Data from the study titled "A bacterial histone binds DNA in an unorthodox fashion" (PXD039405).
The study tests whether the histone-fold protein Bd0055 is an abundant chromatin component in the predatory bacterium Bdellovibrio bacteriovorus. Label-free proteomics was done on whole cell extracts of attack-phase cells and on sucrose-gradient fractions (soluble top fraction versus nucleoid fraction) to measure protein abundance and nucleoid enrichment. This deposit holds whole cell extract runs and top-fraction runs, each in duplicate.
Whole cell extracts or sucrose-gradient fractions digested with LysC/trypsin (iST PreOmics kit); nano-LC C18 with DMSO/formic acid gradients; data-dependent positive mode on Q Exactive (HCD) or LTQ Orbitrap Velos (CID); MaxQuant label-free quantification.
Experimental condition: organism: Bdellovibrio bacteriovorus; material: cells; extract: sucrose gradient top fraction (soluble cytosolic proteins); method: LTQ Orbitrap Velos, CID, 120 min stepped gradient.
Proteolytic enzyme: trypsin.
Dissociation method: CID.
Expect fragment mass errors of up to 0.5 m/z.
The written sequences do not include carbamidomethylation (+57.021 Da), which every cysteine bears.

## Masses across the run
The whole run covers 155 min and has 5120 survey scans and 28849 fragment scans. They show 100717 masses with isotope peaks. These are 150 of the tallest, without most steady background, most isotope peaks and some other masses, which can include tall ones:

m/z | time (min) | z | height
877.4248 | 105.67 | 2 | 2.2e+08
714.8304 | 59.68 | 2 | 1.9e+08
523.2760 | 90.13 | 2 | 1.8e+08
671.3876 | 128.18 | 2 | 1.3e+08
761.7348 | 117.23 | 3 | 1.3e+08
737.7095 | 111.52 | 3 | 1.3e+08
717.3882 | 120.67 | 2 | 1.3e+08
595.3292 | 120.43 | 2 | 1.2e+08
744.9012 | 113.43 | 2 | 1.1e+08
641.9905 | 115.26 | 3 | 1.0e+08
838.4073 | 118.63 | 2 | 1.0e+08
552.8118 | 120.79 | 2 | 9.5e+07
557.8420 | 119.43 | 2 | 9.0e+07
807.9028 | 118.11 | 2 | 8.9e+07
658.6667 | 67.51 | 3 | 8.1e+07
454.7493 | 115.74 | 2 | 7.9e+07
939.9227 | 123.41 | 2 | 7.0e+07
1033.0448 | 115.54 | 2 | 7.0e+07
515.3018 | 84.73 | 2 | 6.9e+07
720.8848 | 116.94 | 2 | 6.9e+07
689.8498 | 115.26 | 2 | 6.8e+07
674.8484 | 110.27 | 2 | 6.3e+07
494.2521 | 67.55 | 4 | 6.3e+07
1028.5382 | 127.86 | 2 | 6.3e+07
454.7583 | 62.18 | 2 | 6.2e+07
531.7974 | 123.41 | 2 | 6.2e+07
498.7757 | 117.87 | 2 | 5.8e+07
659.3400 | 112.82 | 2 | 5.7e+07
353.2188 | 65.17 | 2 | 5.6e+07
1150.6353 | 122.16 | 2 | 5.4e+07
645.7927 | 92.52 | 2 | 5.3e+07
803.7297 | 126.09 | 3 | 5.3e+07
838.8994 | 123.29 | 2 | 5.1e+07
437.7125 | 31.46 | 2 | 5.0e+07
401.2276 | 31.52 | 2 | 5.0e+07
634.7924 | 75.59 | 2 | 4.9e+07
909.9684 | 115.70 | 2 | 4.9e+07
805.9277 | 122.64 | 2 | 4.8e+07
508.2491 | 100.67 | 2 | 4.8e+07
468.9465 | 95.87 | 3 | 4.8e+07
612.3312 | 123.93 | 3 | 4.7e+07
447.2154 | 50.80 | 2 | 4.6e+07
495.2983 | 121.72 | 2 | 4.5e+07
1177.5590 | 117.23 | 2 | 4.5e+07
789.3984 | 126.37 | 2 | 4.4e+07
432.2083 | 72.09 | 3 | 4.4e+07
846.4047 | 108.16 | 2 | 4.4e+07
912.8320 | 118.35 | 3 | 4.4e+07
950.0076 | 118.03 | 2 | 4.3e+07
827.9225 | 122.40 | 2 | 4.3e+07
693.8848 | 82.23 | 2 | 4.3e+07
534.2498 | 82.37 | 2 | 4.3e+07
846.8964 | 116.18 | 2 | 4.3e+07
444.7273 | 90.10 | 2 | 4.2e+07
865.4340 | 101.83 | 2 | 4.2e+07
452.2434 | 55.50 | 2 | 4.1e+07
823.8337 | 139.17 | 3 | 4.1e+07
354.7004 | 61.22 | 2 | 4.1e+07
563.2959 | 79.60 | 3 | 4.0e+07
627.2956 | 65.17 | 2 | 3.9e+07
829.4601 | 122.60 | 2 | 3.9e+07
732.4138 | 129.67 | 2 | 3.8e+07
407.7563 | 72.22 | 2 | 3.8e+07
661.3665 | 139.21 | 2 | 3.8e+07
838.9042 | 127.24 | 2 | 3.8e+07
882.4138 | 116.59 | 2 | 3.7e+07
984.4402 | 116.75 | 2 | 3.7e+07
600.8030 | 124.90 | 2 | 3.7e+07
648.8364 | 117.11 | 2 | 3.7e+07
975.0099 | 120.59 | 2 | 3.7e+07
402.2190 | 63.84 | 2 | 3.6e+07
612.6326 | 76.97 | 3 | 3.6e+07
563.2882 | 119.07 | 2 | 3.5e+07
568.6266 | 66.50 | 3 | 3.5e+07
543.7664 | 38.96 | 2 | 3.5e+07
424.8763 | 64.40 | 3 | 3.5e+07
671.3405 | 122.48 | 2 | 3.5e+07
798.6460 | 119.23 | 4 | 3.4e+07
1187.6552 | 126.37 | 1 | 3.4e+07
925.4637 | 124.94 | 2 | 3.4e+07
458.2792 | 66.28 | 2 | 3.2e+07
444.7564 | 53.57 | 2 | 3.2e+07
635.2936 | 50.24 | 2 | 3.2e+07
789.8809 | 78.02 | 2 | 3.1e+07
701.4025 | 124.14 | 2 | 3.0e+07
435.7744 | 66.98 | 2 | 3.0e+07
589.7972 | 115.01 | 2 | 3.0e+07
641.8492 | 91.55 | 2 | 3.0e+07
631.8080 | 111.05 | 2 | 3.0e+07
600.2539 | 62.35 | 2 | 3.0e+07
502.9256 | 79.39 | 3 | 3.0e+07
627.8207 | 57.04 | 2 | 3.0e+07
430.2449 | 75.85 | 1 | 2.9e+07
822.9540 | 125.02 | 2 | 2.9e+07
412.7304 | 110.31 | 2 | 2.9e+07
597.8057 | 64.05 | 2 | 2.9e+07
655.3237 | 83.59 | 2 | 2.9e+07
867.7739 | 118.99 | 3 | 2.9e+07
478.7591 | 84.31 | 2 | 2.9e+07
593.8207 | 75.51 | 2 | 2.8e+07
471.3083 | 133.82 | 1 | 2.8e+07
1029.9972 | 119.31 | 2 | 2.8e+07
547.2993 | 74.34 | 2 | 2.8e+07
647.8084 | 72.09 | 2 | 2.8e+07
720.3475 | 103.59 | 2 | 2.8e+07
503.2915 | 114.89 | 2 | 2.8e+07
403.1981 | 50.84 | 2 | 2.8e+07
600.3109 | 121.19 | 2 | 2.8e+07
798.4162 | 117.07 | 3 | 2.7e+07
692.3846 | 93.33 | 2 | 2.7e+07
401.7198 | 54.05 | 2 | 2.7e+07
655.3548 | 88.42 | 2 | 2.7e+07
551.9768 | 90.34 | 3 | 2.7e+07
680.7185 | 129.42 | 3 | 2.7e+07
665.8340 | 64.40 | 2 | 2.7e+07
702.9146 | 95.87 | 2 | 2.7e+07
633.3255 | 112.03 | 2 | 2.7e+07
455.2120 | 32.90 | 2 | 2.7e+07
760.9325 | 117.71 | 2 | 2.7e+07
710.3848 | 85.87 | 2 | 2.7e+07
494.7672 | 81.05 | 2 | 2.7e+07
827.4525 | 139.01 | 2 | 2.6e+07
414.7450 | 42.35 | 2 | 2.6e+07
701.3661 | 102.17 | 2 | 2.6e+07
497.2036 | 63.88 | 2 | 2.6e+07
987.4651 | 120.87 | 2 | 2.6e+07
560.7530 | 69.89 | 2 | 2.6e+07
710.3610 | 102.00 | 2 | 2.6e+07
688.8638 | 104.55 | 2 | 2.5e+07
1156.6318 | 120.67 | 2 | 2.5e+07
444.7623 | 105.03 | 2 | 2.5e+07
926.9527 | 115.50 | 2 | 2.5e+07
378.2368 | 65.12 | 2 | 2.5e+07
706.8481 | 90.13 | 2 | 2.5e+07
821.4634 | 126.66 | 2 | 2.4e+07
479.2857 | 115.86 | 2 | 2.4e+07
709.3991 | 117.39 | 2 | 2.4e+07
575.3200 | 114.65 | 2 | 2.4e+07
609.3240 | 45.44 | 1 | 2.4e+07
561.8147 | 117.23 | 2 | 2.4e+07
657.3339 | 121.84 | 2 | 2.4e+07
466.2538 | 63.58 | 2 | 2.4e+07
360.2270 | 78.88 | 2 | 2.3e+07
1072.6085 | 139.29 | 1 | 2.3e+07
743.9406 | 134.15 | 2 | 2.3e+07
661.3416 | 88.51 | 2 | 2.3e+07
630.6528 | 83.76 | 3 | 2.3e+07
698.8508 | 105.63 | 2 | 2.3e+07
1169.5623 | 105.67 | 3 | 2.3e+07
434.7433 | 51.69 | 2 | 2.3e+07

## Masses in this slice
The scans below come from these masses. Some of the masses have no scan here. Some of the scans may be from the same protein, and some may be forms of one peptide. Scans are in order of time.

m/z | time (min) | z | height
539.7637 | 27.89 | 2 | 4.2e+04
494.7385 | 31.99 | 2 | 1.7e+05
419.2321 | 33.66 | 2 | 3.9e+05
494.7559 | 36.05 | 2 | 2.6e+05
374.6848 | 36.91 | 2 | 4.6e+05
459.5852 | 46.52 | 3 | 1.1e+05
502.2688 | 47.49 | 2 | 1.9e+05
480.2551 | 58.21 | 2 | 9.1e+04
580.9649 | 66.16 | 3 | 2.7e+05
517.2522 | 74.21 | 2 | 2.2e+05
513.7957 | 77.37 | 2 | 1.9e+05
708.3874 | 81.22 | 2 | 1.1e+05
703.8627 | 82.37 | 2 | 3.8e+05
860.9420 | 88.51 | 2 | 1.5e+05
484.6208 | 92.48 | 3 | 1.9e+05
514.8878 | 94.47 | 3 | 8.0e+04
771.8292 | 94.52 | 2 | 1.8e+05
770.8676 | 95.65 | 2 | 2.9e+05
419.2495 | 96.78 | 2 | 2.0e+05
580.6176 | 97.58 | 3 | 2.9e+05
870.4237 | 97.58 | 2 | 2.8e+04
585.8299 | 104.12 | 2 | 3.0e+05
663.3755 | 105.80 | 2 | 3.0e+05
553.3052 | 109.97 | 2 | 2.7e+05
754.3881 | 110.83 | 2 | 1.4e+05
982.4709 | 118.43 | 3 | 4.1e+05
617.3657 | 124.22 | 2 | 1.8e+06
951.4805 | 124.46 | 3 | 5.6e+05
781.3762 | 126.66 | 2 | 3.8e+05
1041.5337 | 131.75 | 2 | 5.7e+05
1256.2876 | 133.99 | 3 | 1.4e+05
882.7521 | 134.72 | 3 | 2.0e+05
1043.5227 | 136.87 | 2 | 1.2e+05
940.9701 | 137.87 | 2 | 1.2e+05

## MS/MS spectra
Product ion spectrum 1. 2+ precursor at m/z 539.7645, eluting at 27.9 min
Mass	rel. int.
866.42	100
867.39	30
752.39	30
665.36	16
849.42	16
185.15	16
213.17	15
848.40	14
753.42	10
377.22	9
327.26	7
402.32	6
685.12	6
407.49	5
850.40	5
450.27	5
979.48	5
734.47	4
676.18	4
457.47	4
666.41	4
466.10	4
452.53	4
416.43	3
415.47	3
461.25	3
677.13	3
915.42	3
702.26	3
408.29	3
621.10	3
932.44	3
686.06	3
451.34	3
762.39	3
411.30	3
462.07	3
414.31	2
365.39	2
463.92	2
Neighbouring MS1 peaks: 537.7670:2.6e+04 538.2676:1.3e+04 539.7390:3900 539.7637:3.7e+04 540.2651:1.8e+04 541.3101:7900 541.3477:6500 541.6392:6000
What each peak is: 377.22 is y3 +TEK; 665.36 is y5 +CQ; 752.39 is y6 +S; 866.42 is y7 +N; 979.48 is y8 +L; 213.17 is b2 +VL; 327.26 is b3 +N; 414.31 is b4 +S; 702.26 is b6 +CQ; 932.44 is b8 +TE; 848.40 is y7-H2O; 849.42 is y7-NH3; 915.42 is b8-NH3; 185.15 is a2; 666.41 is y5 M+1; 753.42 is y6 M+1; 850.40 is y7-NH3 M+1; 867.39 is y7 M+1
Best match: VLNSCQTEK (prob. 99%)
Source protein: Outer membrane lipoprotein Blc (blc, Q6MH35)

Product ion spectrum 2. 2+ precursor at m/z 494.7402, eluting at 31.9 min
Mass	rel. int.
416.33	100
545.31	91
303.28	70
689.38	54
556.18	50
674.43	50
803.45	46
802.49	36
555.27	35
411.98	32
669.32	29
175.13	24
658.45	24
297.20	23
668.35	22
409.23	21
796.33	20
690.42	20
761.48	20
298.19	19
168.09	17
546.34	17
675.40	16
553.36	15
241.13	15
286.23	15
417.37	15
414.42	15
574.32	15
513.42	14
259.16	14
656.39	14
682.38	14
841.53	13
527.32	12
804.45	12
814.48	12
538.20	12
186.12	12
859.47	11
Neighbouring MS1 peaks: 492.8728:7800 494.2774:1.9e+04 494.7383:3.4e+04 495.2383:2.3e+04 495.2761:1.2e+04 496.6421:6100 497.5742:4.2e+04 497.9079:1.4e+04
What each peak is: 175.13 is y1 +R; 303.28 is y2 +Q; 416.33 is y3 +I; 545.31 is y4 +E; 674.43 is y5 +E; 803.45 is y6 +E; 186.12 is b2 +QG; 814.48 is b7; 286.23 is y2-NH3; 527.32 is y4-H2O; 656.39 is y5-H2O; 168.09 is b2-H2O; 297.20 is b3-H2O; 555.27 is b5-H2O; 668.35 is b6-H2O; 669.32 is b6-NH3; 796.33 is b7-H2O; 417.37 is y3 M+1; 546.34 is y4 M+1; 675.40 is y5 M+1; 804.45 is y6 M+1
Best match: QGEEEIQR (prob. 99%)
Source protein: Putative lipoprotein (Bd0296, Q6MR05)

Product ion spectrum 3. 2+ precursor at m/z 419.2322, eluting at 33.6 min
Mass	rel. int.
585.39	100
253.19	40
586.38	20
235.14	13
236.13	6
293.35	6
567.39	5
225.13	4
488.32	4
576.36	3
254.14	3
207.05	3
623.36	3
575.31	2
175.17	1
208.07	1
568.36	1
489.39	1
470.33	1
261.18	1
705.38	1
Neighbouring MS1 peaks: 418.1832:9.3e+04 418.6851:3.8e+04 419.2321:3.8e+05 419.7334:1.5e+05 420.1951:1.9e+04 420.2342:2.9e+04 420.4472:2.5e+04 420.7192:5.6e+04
What each peak is: 175.17 is y1 +R; 488.32 is y4 +TLV; 585.39 is y5 +P; 293.35 is y5^2+; 253.19 is b2 +DH; 567.39 is y5-H2O; 235.14 is b2-H2O; 225.13 is a2; 489.39 is y4 M+1; 586.38 is y5 M+1
Best match: DHPTLVR (prob. 98%)
Source protein: 3,4-dihydroxy-2-butanone 4-phosphate synthase (ribA, Q6MIV8)

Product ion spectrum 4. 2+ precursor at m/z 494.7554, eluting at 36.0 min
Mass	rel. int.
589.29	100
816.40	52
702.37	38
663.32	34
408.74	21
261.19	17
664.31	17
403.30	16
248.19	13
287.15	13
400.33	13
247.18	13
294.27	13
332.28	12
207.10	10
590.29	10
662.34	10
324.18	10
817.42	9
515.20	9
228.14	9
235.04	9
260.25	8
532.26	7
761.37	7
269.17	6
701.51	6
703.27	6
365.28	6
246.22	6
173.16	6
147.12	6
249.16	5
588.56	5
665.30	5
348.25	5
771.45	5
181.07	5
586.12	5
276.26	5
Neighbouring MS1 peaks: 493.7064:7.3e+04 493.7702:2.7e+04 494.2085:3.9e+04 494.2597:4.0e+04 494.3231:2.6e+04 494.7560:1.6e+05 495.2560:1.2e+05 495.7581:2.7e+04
What each peak is: 147.12 is y1 +K; 261.19 is y3 +GG; 332.28 is y4 +A; 403.30 is y5 +A; 589.29 is y7 +DA; 702.37 is y8 +L; 816.40 is y9 +N; 408.74 is y9^2+; 173.16 is b2 +AT; 287.15 is b3 +N; 400.33 is b4 +L; 515.20 is b5 +D; 269.17 is b3-H2O; 590.29 is y7 M+1; 703.27 is y8 M+1; 817.42 is y9 M+1
Best match: ATNLDAAAGGK (prob. 99%)
Source protein: Putative lipoprotein (Bd0296, Q6MR05)

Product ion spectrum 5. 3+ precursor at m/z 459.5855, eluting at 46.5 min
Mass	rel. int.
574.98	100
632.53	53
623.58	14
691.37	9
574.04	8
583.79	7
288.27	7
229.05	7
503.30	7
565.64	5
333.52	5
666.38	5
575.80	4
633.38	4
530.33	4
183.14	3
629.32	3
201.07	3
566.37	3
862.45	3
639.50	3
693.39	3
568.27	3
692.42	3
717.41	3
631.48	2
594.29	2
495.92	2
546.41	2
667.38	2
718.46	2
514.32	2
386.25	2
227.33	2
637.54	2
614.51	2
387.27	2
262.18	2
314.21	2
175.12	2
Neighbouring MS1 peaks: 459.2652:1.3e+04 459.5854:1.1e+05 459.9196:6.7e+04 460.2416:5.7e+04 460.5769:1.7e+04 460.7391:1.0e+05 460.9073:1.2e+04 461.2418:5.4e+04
What each peak is: 503.30 is y4; 666.38 is y5 +Y; 862.45 is y7 +PV; 495.92 is y8^2+ +K; 546.41 is y9^2+ +T; 574.98 is y10^2+ +G; 632.53 is y11^2+ +D; 229.05 is b2 +LD; 623.58 is y11-H2O^2+; 594.29 is b6-H2O; 693.39 is b7-H2O; 201.07 is a2; 667.38 is y5 M+1
Best match: LDGTKPVYVQEK (prob. 99%)
Source protein: Putative lipoprotein (Bd0296, Q6MR05)

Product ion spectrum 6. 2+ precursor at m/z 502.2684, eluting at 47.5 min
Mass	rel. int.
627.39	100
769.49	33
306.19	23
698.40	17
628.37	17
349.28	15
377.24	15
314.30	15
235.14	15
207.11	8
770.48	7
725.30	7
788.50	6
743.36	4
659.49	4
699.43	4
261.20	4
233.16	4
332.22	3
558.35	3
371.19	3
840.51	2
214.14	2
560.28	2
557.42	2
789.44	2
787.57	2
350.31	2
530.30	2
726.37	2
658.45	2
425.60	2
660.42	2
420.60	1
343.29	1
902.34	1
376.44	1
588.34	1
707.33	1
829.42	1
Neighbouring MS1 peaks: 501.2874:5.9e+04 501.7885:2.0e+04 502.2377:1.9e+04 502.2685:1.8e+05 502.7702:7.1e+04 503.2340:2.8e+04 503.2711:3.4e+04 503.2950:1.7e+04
What each peak is: 627.39 is y5; 314.30 is y5^2+; 698.40 is y6 +A; 769.49 is y7 +A; 840.51 is y8 +A; 235.14 is b2 +YA; 306.19 is b3 +A; 377.24 is b4 +A; 829.42 is b8; 207.11 is a2; 628.37 is y5 M+1; 770.48 is y7 M+1
Best match: YAAAPQNLR (prob. 99%)
Source protein: Putative lipoprotein (Bd0296, Q6MR05)

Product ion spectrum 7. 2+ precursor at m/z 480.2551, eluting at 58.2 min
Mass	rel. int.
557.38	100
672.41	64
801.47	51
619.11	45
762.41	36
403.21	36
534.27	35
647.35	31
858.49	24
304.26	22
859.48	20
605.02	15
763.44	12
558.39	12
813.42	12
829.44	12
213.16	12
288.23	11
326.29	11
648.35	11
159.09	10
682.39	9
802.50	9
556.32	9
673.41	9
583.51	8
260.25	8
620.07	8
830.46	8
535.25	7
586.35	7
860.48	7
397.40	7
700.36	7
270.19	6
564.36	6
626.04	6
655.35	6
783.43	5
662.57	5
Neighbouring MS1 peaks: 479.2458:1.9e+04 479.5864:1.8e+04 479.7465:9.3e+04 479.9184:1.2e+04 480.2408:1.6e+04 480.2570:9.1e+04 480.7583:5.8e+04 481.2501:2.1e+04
What each peak is: 557.38 is y5; 672.41 is y6 +D; 801.47 is y7 +E; 858.49 is y8 +G; 159.09 is b2 +TG; 288.23 is b3 +E; 403.21 is b4 +D; 700.36 is b7 +PSL; 813.42 is b8 +L; 655.35 is y6-NH3; 783.43 is y7-H2O; 682.39 is b7-H2O; 558.39 is y5 M+1; 673.41 is y6 M+1; 802.50 is y7 M+1
Best match: TGEDPSLLK (prob. 99%)
Source protein: Putative lipoprotein (Bd0296, Q6MR05)

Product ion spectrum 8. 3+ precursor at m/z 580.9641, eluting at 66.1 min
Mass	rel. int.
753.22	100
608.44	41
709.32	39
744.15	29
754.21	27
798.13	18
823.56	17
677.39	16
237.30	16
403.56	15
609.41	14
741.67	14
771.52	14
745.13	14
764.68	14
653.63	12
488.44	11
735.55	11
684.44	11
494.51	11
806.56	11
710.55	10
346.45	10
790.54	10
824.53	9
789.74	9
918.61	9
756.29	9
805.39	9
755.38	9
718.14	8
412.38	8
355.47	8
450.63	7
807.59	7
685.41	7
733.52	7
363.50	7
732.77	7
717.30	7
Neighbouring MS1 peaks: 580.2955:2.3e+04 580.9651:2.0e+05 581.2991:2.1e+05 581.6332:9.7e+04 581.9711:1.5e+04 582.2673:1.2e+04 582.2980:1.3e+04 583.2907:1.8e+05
What each peak is: 494.51 is y4; 608.44 is y6 +GG; 709.32 is y7 +T; 355.47 is y7^2+; 823.56 is y8 +N; 412.38 is y8^2+; 653.63 is y12^2+; 717.30 is y13^2+ +Q; 753.22 is y14^2+ +A; 237.30 is b2 +VH; 684.44 is b6; 771.52 is b7 +S; 918.61 is b8 +F; 741.67 is b14^2+; 798.13 is b15^2+ +I; 806.56 is y8-NH3; 744.15 is y14-H2O^2+; 609.41 is y6 M+1; 807.59 is y8-NH3 M+1; 824.53 is y8 M+1
Best match: VHAQTFSFNTGGPHIK (prob. 99%)
Source protein: Putative lipoprotein (Bd0296, Q6MR05)

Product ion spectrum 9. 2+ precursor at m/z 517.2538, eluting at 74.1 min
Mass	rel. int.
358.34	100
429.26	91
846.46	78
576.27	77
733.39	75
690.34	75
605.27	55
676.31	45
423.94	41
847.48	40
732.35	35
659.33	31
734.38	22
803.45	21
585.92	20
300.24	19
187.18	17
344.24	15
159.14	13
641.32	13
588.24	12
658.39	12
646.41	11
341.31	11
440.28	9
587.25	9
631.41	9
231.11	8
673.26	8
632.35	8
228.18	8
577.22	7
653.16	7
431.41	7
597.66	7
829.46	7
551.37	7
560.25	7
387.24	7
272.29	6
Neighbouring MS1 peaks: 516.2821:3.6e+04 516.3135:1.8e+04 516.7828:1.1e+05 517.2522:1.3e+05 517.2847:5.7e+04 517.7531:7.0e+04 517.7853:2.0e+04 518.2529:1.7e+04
What each peak is: 358.34 is y3 +PNK; 429.26 is y4 +A; 576.27 is y5 +F; 690.34 is y6 +N; 803.45 is y7 +L; 231.11 is b2 +DD; 344.24 is b3 +L; 605.27 is b5 +NF; 676.31 is b6 +A; 673.26 is y6-NH3; 440.28 is b4-H2O; 587.25 is b5-H2O; 588.24 is b5-NH3; 658.39 is b6-H2O; 659.33 is b6-NH3; 577.22 is y5 M+1
Best match: DDLNFAPNK (prob. 99%)
Source protein: 3,4-dihydroxy-2-butanone 4-phosphate synthase (ribA, Q6MIV8)

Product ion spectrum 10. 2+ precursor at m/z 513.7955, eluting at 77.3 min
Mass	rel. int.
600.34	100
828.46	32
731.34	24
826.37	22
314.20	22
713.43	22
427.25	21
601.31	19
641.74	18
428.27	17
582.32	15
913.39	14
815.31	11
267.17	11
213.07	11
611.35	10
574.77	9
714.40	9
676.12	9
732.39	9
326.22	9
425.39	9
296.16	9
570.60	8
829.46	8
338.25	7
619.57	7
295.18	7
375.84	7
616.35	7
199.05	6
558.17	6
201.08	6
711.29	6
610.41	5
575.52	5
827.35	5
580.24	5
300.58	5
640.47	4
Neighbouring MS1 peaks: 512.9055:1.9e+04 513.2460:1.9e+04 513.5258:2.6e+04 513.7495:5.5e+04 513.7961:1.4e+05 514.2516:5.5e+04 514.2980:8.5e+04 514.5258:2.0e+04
What each peak is: 600.34 is y6; 300.58 is y6^2+; 713.43 is y7 +L; 828.46 is y8 +D; 199.05 is b2 +TP; 314.20 is b3 +D; 427.25 is b4 +L; 582.32 is y6-H2O; 296.16 is b3-H2O; 601.31 is y6 M+1; 714.40 is y7 M+1; 829.46 is y8 M+1
Best match: TPDLPAATLK (prob. 90%)
Source protein: Outer membrane lipoprotein Blc (blc, Q6MH35)

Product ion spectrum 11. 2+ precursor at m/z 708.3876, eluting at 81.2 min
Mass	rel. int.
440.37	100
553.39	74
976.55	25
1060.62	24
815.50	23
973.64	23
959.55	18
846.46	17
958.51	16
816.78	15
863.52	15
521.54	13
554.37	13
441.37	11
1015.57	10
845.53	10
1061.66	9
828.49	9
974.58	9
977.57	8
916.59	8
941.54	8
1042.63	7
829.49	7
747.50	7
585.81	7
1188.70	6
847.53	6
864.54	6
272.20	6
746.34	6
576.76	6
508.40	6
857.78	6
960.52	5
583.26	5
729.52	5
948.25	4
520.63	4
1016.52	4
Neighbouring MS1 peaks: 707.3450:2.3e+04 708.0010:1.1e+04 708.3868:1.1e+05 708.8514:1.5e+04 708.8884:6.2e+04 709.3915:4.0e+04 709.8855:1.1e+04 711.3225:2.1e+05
What each peak is: 272.20 is y2 +PR; 440.37 is y4 +PA; 553.39 is y5 +L; 815.50 is y7 +YV; 916.59 is y8 +T; 973.64 is y9 +G; 1060.62 is y10 +S; 1188.70 is y11 +Q; 863.52 is b8; 976.55 is b9 +L; 1042.63 is y10-H2O; 583.26 is b6-H2O; 746.34 is b7-H2O; 747.50 is b7-NH3; 845.53 is b8-H2O; 846.46 is b8-NH3; 958.51 is b9-H2O; 959.55 is b9-NH3; 441.37 is y4 M+1; 554.37 is y5 M+1; 847.53 is b8-NH3 M+1; 864.54 is b8 M+1; 960.52 is b9-NH3 M+1; 974.58 is y9 M+1; 977.57 is b9 M+1; 1061.66 is y10 M+1
Best match: INQSGTYVLPAPR (prob. 99%)
Source protein: Putative lipoprotein (Bd0296, Q6MR05)

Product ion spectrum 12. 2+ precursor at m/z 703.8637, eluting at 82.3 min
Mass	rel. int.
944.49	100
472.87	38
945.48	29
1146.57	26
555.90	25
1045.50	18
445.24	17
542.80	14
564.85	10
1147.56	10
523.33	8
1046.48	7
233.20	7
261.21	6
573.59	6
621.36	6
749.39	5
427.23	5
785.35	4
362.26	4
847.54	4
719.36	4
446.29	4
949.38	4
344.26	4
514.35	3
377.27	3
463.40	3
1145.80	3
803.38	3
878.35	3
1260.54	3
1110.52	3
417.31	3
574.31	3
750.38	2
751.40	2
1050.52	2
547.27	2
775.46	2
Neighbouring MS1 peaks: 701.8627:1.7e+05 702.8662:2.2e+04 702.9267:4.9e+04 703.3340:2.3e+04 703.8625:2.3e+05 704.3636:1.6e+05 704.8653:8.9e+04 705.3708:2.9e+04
What each peak is: 377.27 is y3 +TEK; 547.27 is y5 +GL; 719.36 is y7 +DG; 847.54 is y8 +Q; 944.49 is y9 +P; 472.87 is y9^2+; 1045.50 is y10 +T; 523.33 is y10^2+; 1146.57 is y11 +T; 261.21 is b2 +FL; 362.26 is b3 +T; 463.40 is b4 +T; 803.38 is b7 +PQD; 1260.54 is b12; 564.85 is y11-H2O^2+; 621.36 is y12-H2O^2+; 344.26 is b3-H2O; 445.24 is b4-H2O; 785.35 is b7-H2O; 233.20 is a2; 775.46 is a7; 945.48 is y9 M+1; 1046.48 is y10 M+1; 1147.56 is y11 M+1
Best match: FLTTPQDGGLTEK (prob. 99%)
Source protein: Outer membrane lipoprotein Blc (blc, Q6MH35)

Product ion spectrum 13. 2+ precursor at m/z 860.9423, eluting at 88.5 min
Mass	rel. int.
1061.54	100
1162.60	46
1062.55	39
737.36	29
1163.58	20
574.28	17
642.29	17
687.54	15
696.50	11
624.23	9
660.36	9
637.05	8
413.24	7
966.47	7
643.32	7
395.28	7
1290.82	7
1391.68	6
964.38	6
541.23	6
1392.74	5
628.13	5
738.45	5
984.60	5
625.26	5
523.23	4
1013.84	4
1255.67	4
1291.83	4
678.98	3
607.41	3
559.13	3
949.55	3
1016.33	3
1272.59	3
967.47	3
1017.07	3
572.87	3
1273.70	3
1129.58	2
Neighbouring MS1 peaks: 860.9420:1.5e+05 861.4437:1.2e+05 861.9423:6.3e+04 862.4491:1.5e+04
What each peak is: 574.28 is y5; 737.36 is y6 +Y; 964.38 is y8 +NI; 1061.54 is y9 +P; 1162.60 is y10 +T; 1391.68 is y12 +TQ; 696.50 is y12^2+; 559.13 is b5; 660.36 is b6 +T; 984.60 is b9 +PNI; 1272.59 is y11-H2O; 687.54 is y12-H2O^2+; 413.24 is b4-H2O; 541.23 is b5-H2O; 642.29 is b6-H2O; 966.47 is b9-H2O; 1129.58 is b10-H2O; 738.45 is y6 M+1; 1062.55 is y9 M+1; 1163.58 is y10 M+1; 1392.74 is y12 M+1
Best match: ETVTQTPNIYGEQIK (prob. 99%)
Source protein: Penicillin-binding protein (Bd2460, Q6MKD9)

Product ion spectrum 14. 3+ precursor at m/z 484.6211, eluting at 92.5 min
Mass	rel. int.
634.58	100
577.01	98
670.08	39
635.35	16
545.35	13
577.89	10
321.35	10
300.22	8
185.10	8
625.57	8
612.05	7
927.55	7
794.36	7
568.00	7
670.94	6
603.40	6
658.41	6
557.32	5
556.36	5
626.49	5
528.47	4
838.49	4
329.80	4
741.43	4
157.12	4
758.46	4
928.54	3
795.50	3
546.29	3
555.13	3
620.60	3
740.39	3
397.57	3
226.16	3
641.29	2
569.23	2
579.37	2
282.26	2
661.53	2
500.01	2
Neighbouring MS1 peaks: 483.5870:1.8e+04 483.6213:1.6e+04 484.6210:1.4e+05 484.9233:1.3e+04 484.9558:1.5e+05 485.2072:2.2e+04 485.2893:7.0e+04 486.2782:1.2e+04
What each peak is: 545.35 is y5; 658.41 is y6 +L; 329.80 is y6^2+; 927.55 is y9 +PTA; 528.47 is y10^2+ +K; 577.01 is y11^2+ +P; 634.58 is y12^2+ +D; 670.08 is y13^2+ +A; 185.10 is b2 +LA; 300.22 is b3 +D; 794.36 is b8; 157.12 is a2; 546.29 is y5 M+1; 795.50 is b8 M+1; 928.54 is y9 M+1
Best match: LADPKPTALVDLAK (prob. 99%)
Source protein: Putative lipoprotein (Bd0296, Q6MR05)

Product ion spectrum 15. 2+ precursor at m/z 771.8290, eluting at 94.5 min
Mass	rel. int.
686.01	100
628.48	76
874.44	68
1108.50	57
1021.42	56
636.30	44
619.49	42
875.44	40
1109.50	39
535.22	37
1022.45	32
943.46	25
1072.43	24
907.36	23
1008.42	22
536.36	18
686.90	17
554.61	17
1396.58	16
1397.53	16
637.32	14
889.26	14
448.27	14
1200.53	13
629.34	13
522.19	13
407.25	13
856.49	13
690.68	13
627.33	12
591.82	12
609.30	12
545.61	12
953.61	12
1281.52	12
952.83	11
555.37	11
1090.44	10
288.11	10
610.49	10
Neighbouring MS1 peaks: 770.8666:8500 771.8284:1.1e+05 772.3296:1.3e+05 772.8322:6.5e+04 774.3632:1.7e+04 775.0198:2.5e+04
What each peak is: 448.27 is y3 +WDK; 535.22 is y4 +S; 636.30 is y5 +T; 874.44 is y7 +TH; 1021.42 is y8 +F; 1108.50 is y9 +S; 628.48 is y10^2+ +F; 686.01 is y11^2+ +D; 288.11 is b3 +GDD; 522.19 is b5 +FS; 907.36 is b8 +FTH; 1008.42 is b9 +T; 1281.52 is b11 +SW; 1396.58 is b12 +D; 856.49 is y7-H2O; 1090.44 is y9-H2O; 619.49 is y10-H2O^2+; 889.26 is b8-H2O; 407.25 is a4; 637.32 is y5 M+1; 875.44 is y7 M+1; 1022.45 is y8 M+1; 1109.50 is y9 M+1; 1397.53 is b12 M+1
Best match: GDDFSFTHTSWDK (prob. 99%)
Source protein: Putative lipoprotein (Bd0296, Q6MR05)

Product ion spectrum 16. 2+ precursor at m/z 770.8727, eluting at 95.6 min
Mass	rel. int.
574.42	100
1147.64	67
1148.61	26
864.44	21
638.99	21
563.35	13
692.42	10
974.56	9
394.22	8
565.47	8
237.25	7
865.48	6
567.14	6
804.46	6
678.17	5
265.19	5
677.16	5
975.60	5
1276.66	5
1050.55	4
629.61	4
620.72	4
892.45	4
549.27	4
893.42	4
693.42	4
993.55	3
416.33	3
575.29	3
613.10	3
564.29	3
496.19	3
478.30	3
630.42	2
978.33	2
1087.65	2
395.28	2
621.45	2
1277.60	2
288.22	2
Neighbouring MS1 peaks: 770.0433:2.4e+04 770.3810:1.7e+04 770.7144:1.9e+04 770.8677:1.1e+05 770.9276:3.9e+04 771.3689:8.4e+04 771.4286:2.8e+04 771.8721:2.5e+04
What each peak is: 288.22 is y2 +LR; 416.33 is y3 +Q; 563.35 is y4 +F; 692.42 is y5 +E; 864.44 is y7 +TA; 993.55 is y8 +E; 1050.55 is y9 +G; 1147.64 is y10 +P; 574.42 is y10^2+; 1276.66 is y11 +E; 638.99 is y11^2+; 265.19 is b2 +TY; 394.22 is b3 +E; 978.33 is b9; 237.25 is a2; 395.28 is b3 M+1; 564.29 is y4 M+1; 693.42 is y5 M+1; 865.48 is y7 M+1; 1148.61 is y10 M+1; 1277.60 is y11 M+1
Best match: TYEPGETAEFQLR (prob. 99%)
Source protein: Putative lipoprotein (Bd0296, Q6MR05)

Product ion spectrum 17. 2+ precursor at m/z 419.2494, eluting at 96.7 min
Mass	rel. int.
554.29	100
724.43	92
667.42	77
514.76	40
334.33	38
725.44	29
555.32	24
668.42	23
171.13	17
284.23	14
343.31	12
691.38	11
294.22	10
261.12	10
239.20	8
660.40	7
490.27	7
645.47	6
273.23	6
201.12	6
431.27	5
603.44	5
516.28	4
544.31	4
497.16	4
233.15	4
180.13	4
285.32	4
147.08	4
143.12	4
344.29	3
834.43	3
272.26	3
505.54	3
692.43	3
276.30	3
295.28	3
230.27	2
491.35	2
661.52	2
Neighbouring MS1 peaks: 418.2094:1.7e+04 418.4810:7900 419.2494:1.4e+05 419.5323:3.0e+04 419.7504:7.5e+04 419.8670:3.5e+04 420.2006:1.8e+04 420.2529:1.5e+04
What each peak is: 147.08 is y1 +K; 294.22 is y2 +M[Oxidation]; 554.29 is y4 +FL; 667.42 is y5 +L; 334.33 is y5^2+; 724.43 is y6 +G; 171.13 is b2 +LG; 284.23 is b3 +L; 431.27 is b4 +F; 544.31 is b5 +L; 691.38 is b6 +M[Oxidation]; 143.12 is a2; 555.32 is y4 M+1; 668.42 is y5 M+1; 692.43 is b6 M+1; 725.44 is y6 M+1
Best match: LGLFLM[Oxidation]K (prob. 99%)
Source protein: Uncharacterized protein (Bd0276, Q6MR25)

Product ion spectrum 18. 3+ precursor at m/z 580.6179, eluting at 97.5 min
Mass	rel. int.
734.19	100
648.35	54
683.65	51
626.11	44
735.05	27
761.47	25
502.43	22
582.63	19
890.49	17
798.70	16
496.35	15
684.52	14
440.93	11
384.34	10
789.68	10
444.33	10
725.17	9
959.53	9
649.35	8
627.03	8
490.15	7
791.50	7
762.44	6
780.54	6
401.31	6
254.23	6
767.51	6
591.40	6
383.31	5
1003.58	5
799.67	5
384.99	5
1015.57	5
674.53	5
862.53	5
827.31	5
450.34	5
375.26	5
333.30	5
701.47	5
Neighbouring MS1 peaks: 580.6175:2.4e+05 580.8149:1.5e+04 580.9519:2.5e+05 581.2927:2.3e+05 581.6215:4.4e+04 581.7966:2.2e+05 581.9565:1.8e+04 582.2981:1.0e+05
What each peak is: 502.43 is y4; 767.51 is y7 +GHA; 384.34 is y7^2+; 440.93 is y8^2+ +L; 582.63 is y10^2+ +PW; 626.11 is y11^2+ +S; 683.65 is y12^2+ +D; 734.19 is y13^2+ +T; 798.70 is y14^2+ +E; 375.26 is b4; 490.15 is b5 +D; 862.53 is y8-H2O; 789.68 is y14-H2O^2+
Best match: SGETDSPWLGHAVLDR (prob. 99%)
Source protein: Putative lipoprotein (Bd0296, Q6MR05)

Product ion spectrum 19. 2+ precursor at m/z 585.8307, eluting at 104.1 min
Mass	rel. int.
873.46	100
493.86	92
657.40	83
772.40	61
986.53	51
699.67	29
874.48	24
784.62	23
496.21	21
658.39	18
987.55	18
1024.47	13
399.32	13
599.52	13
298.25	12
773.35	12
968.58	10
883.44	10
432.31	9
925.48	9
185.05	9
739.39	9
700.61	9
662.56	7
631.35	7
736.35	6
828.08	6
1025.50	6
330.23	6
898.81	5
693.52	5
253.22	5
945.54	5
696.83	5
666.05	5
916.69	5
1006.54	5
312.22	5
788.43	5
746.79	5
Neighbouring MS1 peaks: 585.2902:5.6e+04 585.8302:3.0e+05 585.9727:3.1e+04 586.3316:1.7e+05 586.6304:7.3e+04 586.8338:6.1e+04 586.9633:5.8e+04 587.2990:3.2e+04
What each peak is: 432.31 is y3 +WVK; 657.40 is y5 +PQ; 772.40 is y6 +D; 873.46 is y7 +T; 986.53 is y8 +L; 493.86 is y8^2+; 185.05 is b2 +AL; 298.25 is b3 +L; 399.32 is b4 +T; 739.39 is b7 +DPQ; 925.48 is b8 +W; 1024.47 is b9 +V; 968.58 is y8-H2O; 496.21 is b5-H2O; 1006.54 is b9-H2O; 658.39 is y5 M+1; 773.35 is y6 M+1; 874.48 is y7 M+1; 987.55 is y8 M+1; 1025.50 is b9 M+1
Best match: ALLTDPQWVK (prob. 99%)
Source protein: FMN oxidoreductase (Bd2664, Q6MJV4)

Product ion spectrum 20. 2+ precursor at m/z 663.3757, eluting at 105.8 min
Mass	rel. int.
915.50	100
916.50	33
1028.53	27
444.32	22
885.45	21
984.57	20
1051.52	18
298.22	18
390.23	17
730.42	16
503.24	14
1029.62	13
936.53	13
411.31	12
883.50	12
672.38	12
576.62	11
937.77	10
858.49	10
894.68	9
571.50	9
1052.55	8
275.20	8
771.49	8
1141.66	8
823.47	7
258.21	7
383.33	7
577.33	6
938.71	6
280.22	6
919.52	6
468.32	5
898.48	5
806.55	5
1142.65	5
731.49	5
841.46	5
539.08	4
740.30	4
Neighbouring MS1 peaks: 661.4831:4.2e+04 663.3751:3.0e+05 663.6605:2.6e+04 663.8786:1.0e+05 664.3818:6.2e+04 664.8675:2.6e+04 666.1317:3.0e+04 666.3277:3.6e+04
What each peak is: 275.20 is y2 +QK; 390.23 is y3 +D; 503.24 is y4 +L; 730.42 is y6 +NL; 858.49 is y7 +Q; 915.50 is y8 +G; 1028.53 is y9 +L; 1141.66 is y10 +L; 571.50 is y10^2+; 298.22 is b3 +SPL; 411.31 is b4 +L; 468.32 is b5 +G; 823.47 is b8 +QNL; 936.53 is b9 +L; 1051.52 is b10 +D; 258.21 is y2-NH3; 841.46 is y7-NH3; 898.48 is y8-NH3; 280.22 is b3-H2O; 806.55 is b8-NH3; 919.52 is b9-NH3; 383.33 is a4; 731.49 is y6 M+1; 916.50 is y8 M+1; 1029.62 is y9 M+1; 1052.55 is b10 M+1; 1142.65 is y10 M+1
Best match: SPLLGQNLLDQK (prob. 99%)
Source protein: Putative lipoprotein (Bd0296, Q6MR05)

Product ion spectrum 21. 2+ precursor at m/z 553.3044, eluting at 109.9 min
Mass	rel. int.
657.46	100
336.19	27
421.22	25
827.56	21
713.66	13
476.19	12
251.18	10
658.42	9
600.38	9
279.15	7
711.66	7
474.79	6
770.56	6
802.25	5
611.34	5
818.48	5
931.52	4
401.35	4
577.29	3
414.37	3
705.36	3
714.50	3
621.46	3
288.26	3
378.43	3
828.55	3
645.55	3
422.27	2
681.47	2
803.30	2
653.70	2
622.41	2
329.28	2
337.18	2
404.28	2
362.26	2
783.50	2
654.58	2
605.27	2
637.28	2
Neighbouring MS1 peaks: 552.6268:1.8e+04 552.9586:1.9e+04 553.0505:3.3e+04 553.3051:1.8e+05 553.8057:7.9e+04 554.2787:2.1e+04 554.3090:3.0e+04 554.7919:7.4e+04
What each peak is: 288.26 is y2 +LR; 401.35 is y3 +I; 600.38 is y5 +AQ; 657.46 is y6 +G; 770.56 is y7 +I; 827.56 is y8 +G; 414.37 is y8^2+; 279.15 is b2 +DY; 336.19 is b3 +G; 577.29 is b6 +IGA; 705.36 is b7 +Q; 818.48 is b8 +I; 931.52 is b9 +L; 251.18 is a2; 421.22 is a4; 658.42 is y6 M+1; 828.55 is y8 M+1
Best match: DYGIGAQILR (prob. 99%)
Source protein: 3,4-dihydroxy-2-butanone 4-phosphate synthase (ribA, Q6MIV8)

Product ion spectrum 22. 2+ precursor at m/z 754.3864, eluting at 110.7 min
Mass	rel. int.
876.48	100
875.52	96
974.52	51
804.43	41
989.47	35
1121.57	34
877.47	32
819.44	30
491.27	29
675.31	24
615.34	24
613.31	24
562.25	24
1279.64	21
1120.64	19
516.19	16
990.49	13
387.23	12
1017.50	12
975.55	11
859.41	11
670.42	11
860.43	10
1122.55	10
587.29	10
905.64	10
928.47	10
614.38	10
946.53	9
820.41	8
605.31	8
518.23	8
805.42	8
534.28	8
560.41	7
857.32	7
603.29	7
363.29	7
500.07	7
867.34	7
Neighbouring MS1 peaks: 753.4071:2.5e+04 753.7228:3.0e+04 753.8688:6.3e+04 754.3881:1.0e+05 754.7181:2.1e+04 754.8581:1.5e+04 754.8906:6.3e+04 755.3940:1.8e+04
What each peak is: 363.29 is y3 +SEK; 491.27 is y5 +GA; 562.25 is y6 +A; 675.31 is y7 +L; 804.43 is y8 +E; 875.52 is y9 +A; 974.52 is y10 +V; 1121.57 is y11 +F; 1279.64 is y13 +GT; 387.23 is b4; 534.28 is b5 +F; 946.53 is b9; 1017.50 is b10 +A; 857.32 is y9-H2O; 516.19 is b5-H2O; 615.34 is b6-H2O; 928.47 is b9-H2O; 605.31 is a6; 975.55 is y10 M+1; 1122.55 is y11 M+1
Best match: VEGTFVAELAGASEK (prob. 99%)
Source protein: Putative lipoprotein (Bd0296, Q6MR05)

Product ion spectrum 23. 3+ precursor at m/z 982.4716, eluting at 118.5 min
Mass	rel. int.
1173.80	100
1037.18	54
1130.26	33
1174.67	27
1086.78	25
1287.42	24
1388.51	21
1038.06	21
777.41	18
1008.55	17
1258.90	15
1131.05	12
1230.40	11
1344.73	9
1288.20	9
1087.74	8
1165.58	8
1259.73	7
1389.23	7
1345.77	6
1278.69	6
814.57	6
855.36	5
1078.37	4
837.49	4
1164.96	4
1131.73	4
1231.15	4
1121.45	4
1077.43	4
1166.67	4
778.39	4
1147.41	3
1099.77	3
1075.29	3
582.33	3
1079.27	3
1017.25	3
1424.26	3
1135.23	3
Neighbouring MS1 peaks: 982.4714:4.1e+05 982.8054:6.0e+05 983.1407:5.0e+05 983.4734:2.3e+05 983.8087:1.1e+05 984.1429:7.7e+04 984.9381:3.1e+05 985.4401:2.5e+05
What each peak is: 777.41 is y6; 1165.58 is y10; 1278.69 is y11 +L; 1008.55 is y18^2+; 1037.18 is y19^2+ +G; 1086.78 is y20^2+ +V; 1130.26 is y21^2+ +S; 1173.80 is y22^2+ +S; 1230.40 is y23^2+ +L; 1258.90 is y24^2+ +G; 1287.42 is y25^2+ +G; 1344.73 is y26^2+ +D; 1388.51 is y27^2+ +S; 582.33 is b7-H2O; 855.36 is b10-H2O; 778.39 is y6 M+1; 1166.67 is y10 M+1
Best match: VASDGGLSSVGSVSDSFDLSEATPEEFKK (prob. 99%)
Source protein: Uncharacterized protein (Bd0276, Q6MR25)

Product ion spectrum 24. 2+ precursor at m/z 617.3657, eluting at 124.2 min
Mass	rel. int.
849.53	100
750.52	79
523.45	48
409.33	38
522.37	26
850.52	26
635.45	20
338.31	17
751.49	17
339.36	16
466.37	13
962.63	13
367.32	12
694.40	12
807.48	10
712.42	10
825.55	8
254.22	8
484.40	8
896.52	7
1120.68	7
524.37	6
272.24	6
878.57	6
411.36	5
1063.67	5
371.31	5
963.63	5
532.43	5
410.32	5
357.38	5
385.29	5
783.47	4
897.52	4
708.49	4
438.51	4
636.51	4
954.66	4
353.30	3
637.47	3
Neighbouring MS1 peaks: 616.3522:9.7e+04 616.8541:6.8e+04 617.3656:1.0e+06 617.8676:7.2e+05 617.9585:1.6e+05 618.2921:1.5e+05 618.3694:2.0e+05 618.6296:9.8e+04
What each peak is: 338.31 is y2 +YR; 409.33 is y3 +A; 522.37 is y4 +I; 635.45 is y5 +L; 750.52 is y6 +D; 849.53 is y7 +V; 962.63 is y8 +I; 1063.67 is y9 +T; 532.43 is y9^2+; 1120.68 is y10 +G; 272.24 is b3 +IGT; 385.29 is b4 +I; 484.40 is b5 +V; 712.42 is b7 +DL; 825.55 is b8 +I; 896.52 is b9 +A; 523.45 is y9-H2O^2+; 254.22 is b3-H2O; 367.32 is b4-H2O; 466.37 is b5-H2O; 694.40 is b7-H2O; 807.48 is b8-H2O; 878.57 is b9-H2O; 357.38 is a4; 410.32 is y3 M+1; 636.51 is y5 M+1; 751.49 is y6 M+1; 850.52 is y7 M+1; 897.52 is b9 M+1; 963.63 is y8 M+1
Best match: IGTIVDLIAYR (prob. 99%)
Source protein: 3,4-dihydroxy-2-butanone 4-phosphate synthase (ribA, Q6MIV8)

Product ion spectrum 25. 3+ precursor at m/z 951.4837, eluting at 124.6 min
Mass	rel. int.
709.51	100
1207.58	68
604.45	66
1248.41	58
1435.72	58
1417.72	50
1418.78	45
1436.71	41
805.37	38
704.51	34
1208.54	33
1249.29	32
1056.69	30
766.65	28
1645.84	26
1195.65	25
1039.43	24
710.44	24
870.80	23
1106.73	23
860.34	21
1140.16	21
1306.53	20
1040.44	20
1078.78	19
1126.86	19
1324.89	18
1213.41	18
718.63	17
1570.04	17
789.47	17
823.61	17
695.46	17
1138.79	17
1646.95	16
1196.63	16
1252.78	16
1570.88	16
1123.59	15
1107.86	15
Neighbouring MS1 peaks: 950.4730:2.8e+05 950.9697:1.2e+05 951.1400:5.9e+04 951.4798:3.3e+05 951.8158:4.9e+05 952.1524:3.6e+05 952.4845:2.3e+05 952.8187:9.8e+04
What each peak is: 805.37 is y7; 1039.43 is y9 +SF; 1207.58 is y11 +PA; 604.45 is y11^2+; 1417.72 is y13 +PL; 709.51 is y13^2+; 870.80 is y16^2+ +HSV; 1056.69 is y19^2+ +EEL; 1213.41 is y22^2+ +TLV; 1435.72 is b13; 718.63 is b13^2+; 1645.84 is b15 +PL; 823.61 is b15^2+; 1040.44 is y9 M+1; 1208.54 is y11 M+1; 1418.78 is y13 M+1; 1436.71 is b13 M+1; 1646.95 is b15 M+1
Best match: LANETLVEELHSVPLPASFGENMQAR (prob. 90%)
Source protein: 3,4-dihydroxy-2-butanone 4-phosphate synthase (ribA, Q6MIV8)

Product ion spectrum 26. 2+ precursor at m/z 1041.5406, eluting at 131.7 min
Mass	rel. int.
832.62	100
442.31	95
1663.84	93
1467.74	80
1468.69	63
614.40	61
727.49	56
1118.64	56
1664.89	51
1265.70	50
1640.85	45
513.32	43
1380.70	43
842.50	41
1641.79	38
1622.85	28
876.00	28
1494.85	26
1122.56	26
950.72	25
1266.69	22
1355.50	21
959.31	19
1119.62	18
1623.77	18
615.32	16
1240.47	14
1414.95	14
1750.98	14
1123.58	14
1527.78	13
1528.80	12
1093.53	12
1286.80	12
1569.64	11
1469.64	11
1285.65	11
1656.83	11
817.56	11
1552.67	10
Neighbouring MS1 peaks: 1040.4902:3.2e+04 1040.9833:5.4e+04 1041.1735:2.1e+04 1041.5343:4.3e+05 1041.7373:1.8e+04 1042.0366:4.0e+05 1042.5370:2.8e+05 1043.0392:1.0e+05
What each peak is: 442.31 is y4; 513.32 is y5 +A; 614.40 is y6 +T; 727.49 is y7 +I; 842.50 is y8 +D; 1118.64 is y10 +EF; 1265.70 is y11 +F; 1380.70 is y12 +D; 1467.74 is y13 +S; 1663.84 is y15 +PV; 832.62 is y15^2+; 1750.98 is y16 +S; 876.00 is y16^2+; 817.56 is b8; 1093.53 is b10 +FE; 1240.47 is b11 +F; 1355.50 is b12 +D; 1569.64 is b14 +IT; 1640.85 is b15 +A; 1622.85 is b15-H2O; 1119.62 is y10 M+1; 1266.69 is y11 M+1; 1623.77 is b15-H2O M+1; 1641.79 is b15 M+1; 1664.89 is y15 M+1
Best match: IFASPVSDFEFDITAPGIR (prob. 90%)
Source protein: Uncharacterized protein (Bd0276, Q6MR25)

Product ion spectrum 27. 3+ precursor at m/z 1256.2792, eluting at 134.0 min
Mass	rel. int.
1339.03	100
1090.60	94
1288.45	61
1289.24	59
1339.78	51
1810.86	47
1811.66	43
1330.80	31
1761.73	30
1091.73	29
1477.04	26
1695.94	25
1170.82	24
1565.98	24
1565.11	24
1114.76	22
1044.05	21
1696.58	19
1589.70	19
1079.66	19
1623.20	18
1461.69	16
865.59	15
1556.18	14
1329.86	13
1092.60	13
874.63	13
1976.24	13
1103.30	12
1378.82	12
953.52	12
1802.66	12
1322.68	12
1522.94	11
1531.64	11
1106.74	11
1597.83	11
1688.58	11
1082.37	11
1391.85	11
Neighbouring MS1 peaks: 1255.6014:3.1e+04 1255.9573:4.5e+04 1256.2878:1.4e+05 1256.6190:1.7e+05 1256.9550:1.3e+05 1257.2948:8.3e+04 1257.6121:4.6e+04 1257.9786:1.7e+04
What each peak is: 865.59 is y7; 1090.60 is y9 +PQ; 874.63 is b15^2+; 1044.05 is b18^2+ +LIL; 1079.66 is b19^2+ +A; 1288.45 is b23^2+; 1339.03 is b24^2+ +T; 1565.11 is b28^2+; 1695.94 is b30^2+ +NF; 1761.73 is b31^2+ +M; 1391.85 is y12-H2O; 1170.82 is b21-H2O^2+; 1378.82 is b25-H2O^2+; 1556.18 is b28-H2O^2+; 1810.86 is b32^2+ or y32^2+; 1091.73 is y9 M+1
Best match: M[Oxidation]VILVDDEDREN[Deamidated]EGDLILAAEFATPQNINFMVK (prob. 65%)
Source protein: 3,4-dihydroxy-2-butanone 4-phosphate synthase (ribA, Q6MIV8), if the peptide is right

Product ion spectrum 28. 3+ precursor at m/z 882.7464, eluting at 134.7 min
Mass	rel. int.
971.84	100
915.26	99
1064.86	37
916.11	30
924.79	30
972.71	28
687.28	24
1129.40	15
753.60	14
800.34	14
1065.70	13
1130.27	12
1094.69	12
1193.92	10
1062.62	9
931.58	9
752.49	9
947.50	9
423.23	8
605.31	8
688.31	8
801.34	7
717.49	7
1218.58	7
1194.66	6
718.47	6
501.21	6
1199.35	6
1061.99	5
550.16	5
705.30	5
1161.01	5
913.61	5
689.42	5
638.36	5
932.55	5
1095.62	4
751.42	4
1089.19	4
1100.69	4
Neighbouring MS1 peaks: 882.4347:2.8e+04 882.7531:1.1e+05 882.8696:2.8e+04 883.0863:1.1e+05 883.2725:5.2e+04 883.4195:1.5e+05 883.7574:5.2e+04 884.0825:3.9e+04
What each peak is: 550.16 is y4; 687.28 is y5 +H; 947.50 is y7 +IF; 1062.62 is y8 +D; 1218.58 is y10 +GV; 753.60 is y13^2+ +SEA; 915.26 is y16^2+ +LPL; 971.84 is y17^2+ +L; 1064.86 is y18^2+ +W; 1193.92 is y20^2+ +EE; 705.30 is b5; 931.58 is b7 +LL; 501.21 is b4-H2O; 800.34 is b6-H2O; 1129.40 is y19^2+ or b19^2+; 688.31 is y5 M+1; 801.34 is b6-H2O M+1; 932.55 is b7 M+1
Best match: EMEEWLLPLSEAGVDIFHCSQR (prob. 99%)
Source protein: FMN oxidoreductase (Bd2664, Q6MJV4)

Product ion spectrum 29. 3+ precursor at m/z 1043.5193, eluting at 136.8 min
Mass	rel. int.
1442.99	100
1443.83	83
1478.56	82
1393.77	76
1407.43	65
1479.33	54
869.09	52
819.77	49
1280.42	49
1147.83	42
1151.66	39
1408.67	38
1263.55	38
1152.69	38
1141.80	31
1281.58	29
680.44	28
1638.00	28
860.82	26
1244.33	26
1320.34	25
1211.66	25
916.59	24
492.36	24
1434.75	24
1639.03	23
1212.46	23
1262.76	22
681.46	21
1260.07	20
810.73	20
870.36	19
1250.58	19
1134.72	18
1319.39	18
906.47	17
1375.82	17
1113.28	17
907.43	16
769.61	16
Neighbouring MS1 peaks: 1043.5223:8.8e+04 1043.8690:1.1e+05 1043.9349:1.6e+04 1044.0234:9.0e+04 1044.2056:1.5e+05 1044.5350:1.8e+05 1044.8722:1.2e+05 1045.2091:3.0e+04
What each peak is: nothing assigned
Best match: no reliable match

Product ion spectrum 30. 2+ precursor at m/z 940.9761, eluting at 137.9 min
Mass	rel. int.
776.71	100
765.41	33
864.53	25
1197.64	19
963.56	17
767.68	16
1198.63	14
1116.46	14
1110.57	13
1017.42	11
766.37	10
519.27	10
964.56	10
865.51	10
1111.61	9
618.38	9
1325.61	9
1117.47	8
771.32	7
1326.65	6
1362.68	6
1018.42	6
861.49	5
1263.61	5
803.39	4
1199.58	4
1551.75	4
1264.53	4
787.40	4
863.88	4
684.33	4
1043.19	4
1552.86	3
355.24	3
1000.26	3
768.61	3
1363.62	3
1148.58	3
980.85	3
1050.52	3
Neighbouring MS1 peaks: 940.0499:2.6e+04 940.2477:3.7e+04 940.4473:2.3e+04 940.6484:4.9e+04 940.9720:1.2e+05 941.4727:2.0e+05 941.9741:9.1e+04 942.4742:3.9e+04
What each peak is: 519.27 is y5; 618.38 is y6 +V; 765.41 is y7 +F; 864.53 is y8 +V; 963.56 is y9 +V; 1110.57 is y10 +F; 1197.64 is y11 +S; 1325.61 is y12 +Q; 1551.75 is y14 +PE; 776.71 is y14^2+; 684.33 is b6; 771.32 is b7 +S; 1017.42 is b9 +FV; 1116.46 is b10 +V; 1263.61 is b11 +F; 1362.68 is b12 +V; 767.68 is y14-H2O^2+; 766.37 is y7 M+1; 865.51 is y8 M+1; 964.56 is y9 M+1; 1018.42 is b9 M+1; 1111.61 is y10 M+1; 1117.47 is b10 M+1; 1198.63 is y11 M+1; 1264.53 is b11 M+1; 1326.65 is y12 M+1; 1363.62 is b12 M+1; 1552.86 is y14 M+1
Best match: DVDPEQSFVVFVDSAVK (prob. 90%)
Source protein: Putative lipoprotein (Bd0296, Q6MR05)

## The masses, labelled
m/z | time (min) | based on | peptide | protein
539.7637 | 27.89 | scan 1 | VLNSCQTEK | blc
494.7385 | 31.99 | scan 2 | QGEEEIQR | Putative lipoprotein (Q6MR05)
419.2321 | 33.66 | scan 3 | DHPTLVR | ribA
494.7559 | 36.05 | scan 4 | ATNLDAAAGGK | Putative lipoprotein (Q6MR05)
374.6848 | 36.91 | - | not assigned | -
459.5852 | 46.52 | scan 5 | LDGTKPVYVQEK | Putative lipoprotein (Q6MR05)
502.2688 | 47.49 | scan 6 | YAAAPQNLR | Putative lipoprotein (Q6MR05)
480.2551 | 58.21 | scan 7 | TGEDPSLLK | Putative lipoprotein (Q6MR05)
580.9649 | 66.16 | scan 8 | VHAQTFSFNTGGPHIK | Putative lipoprotein (Q6MR05)
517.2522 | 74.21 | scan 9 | DDLNFAPNK | ribA
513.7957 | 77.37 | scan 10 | TPDLPAATLK | blc
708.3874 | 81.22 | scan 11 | INQSGTYVLPAPR | Putative lipoprotein (Q6MR05)
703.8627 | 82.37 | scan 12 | FLTTPQDGGLTEK | blc
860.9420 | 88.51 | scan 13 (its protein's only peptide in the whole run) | ETVTQTPNIYGEQIK | Penicillin-binding protein (Q6MKD9) (rests on one peptide)
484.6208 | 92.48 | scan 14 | LADPKPTALVDLAK | Putative lipoprotein (Q6MR05)
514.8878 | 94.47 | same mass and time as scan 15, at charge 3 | GDDFSFTHTSWDK | Putative lipoprotein (Q6MR05)
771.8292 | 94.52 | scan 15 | GDDFSFTHTSWDK | Putative lipoprotein (Q6MR05)
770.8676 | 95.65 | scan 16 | TYEPGETAEFQLR | Putative lipoprotein (Q6MR05)
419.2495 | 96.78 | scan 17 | LGLFLM[Oxidation]K | Uncharacterized protein (Q6MR25)
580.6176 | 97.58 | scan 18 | SGETDSPWLGHAVLDR | Putative lipoprotein (Q6MR05)
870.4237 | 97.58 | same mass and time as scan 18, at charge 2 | SGETDSPWLGHAVLDR | Putative lipoprotein (Q6MR05)
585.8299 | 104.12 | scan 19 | ALLTDPQWVK | FMN oxidoreductase (Q6MJV4)
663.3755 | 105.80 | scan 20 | SPLLGQNLLDQK | Putative lipoprotein (Q6MR05)
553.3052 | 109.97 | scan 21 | DYGIGAQILR | ribA
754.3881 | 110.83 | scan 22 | VEGTFVAELAGASEK | Putative lipoprotein (Q6MR05)
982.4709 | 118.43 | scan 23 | VASDGGLSSVGSVSDSFDLSEATPEEFKK | Uncharacterized protein (Q6MR25)
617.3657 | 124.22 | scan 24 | IGTIVDLIAYR | ribA
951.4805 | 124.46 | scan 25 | LANETLVEELHSVPLPASFGENMQAR | ribA
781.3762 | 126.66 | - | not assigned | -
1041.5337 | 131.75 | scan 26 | IFASPVSDFEFDITAPGIR | Uncharacterized protein (Q6MR25)
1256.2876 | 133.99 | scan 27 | M[Oxidation]VILVDDEDREN[Deamidated]EGDLILAAEFATPQNINFMVK (uncertain) | ribA, if the peptide is right
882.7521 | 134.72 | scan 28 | EMEEWLLPLSEAGVDIFHCSQR | FMN oxidoreductase (Q6MJV4)
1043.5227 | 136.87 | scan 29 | not assigned | -
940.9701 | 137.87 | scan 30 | DVDPEQSFVVFVDSAVK | Putative lipoprotein (Q6MR05)

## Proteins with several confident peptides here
- Scans 1, 10 and 12: 3 peptides of Outer membrane lipoprotein Blc (blc, Q6MH35). These scans cover residues 70-78, 146-155 and 171-183 of its 189 residues.
- Scans 2, 4, 5, 6, 7, 8, 11, 14, 15, 16, 18, 20, 22 and 30: 14 peptides of Putative lipoprotein (Bd0296, Q6MR05). These scans cover residues 94-109, 118-134, 279-289, 335-343, 447-458, 552-564, 575-590, 696-707, 763-770, 797-805, 971-983, 1038-1051, 1637-1651 and 1789-1801 of its 1822 residues.
- Scans 3, 9, 21, 24 and 25: 5 peptides of 3,4-dihydroxy-2-butanone 4-phosphate synthase (ribA, Q6MIV8). These scans cover residues 76-84, 191-227, 249-255 and 327-336 of its 376 residues. Scan 27 may belong here too.
- Scans 17, 23 and 26: 3 peptides of Uncharacterized protein (Bd0276, Q6MR25). These scans cover residues 41-69, 92-98 and 157-175 of its 230 residues.
- Scans 19 and 28: 2 peptides of FMN oxidoreductase (Bd2664, Q6MJV4). These scans cover residues 231-252 and 325-334 of its 356 residues.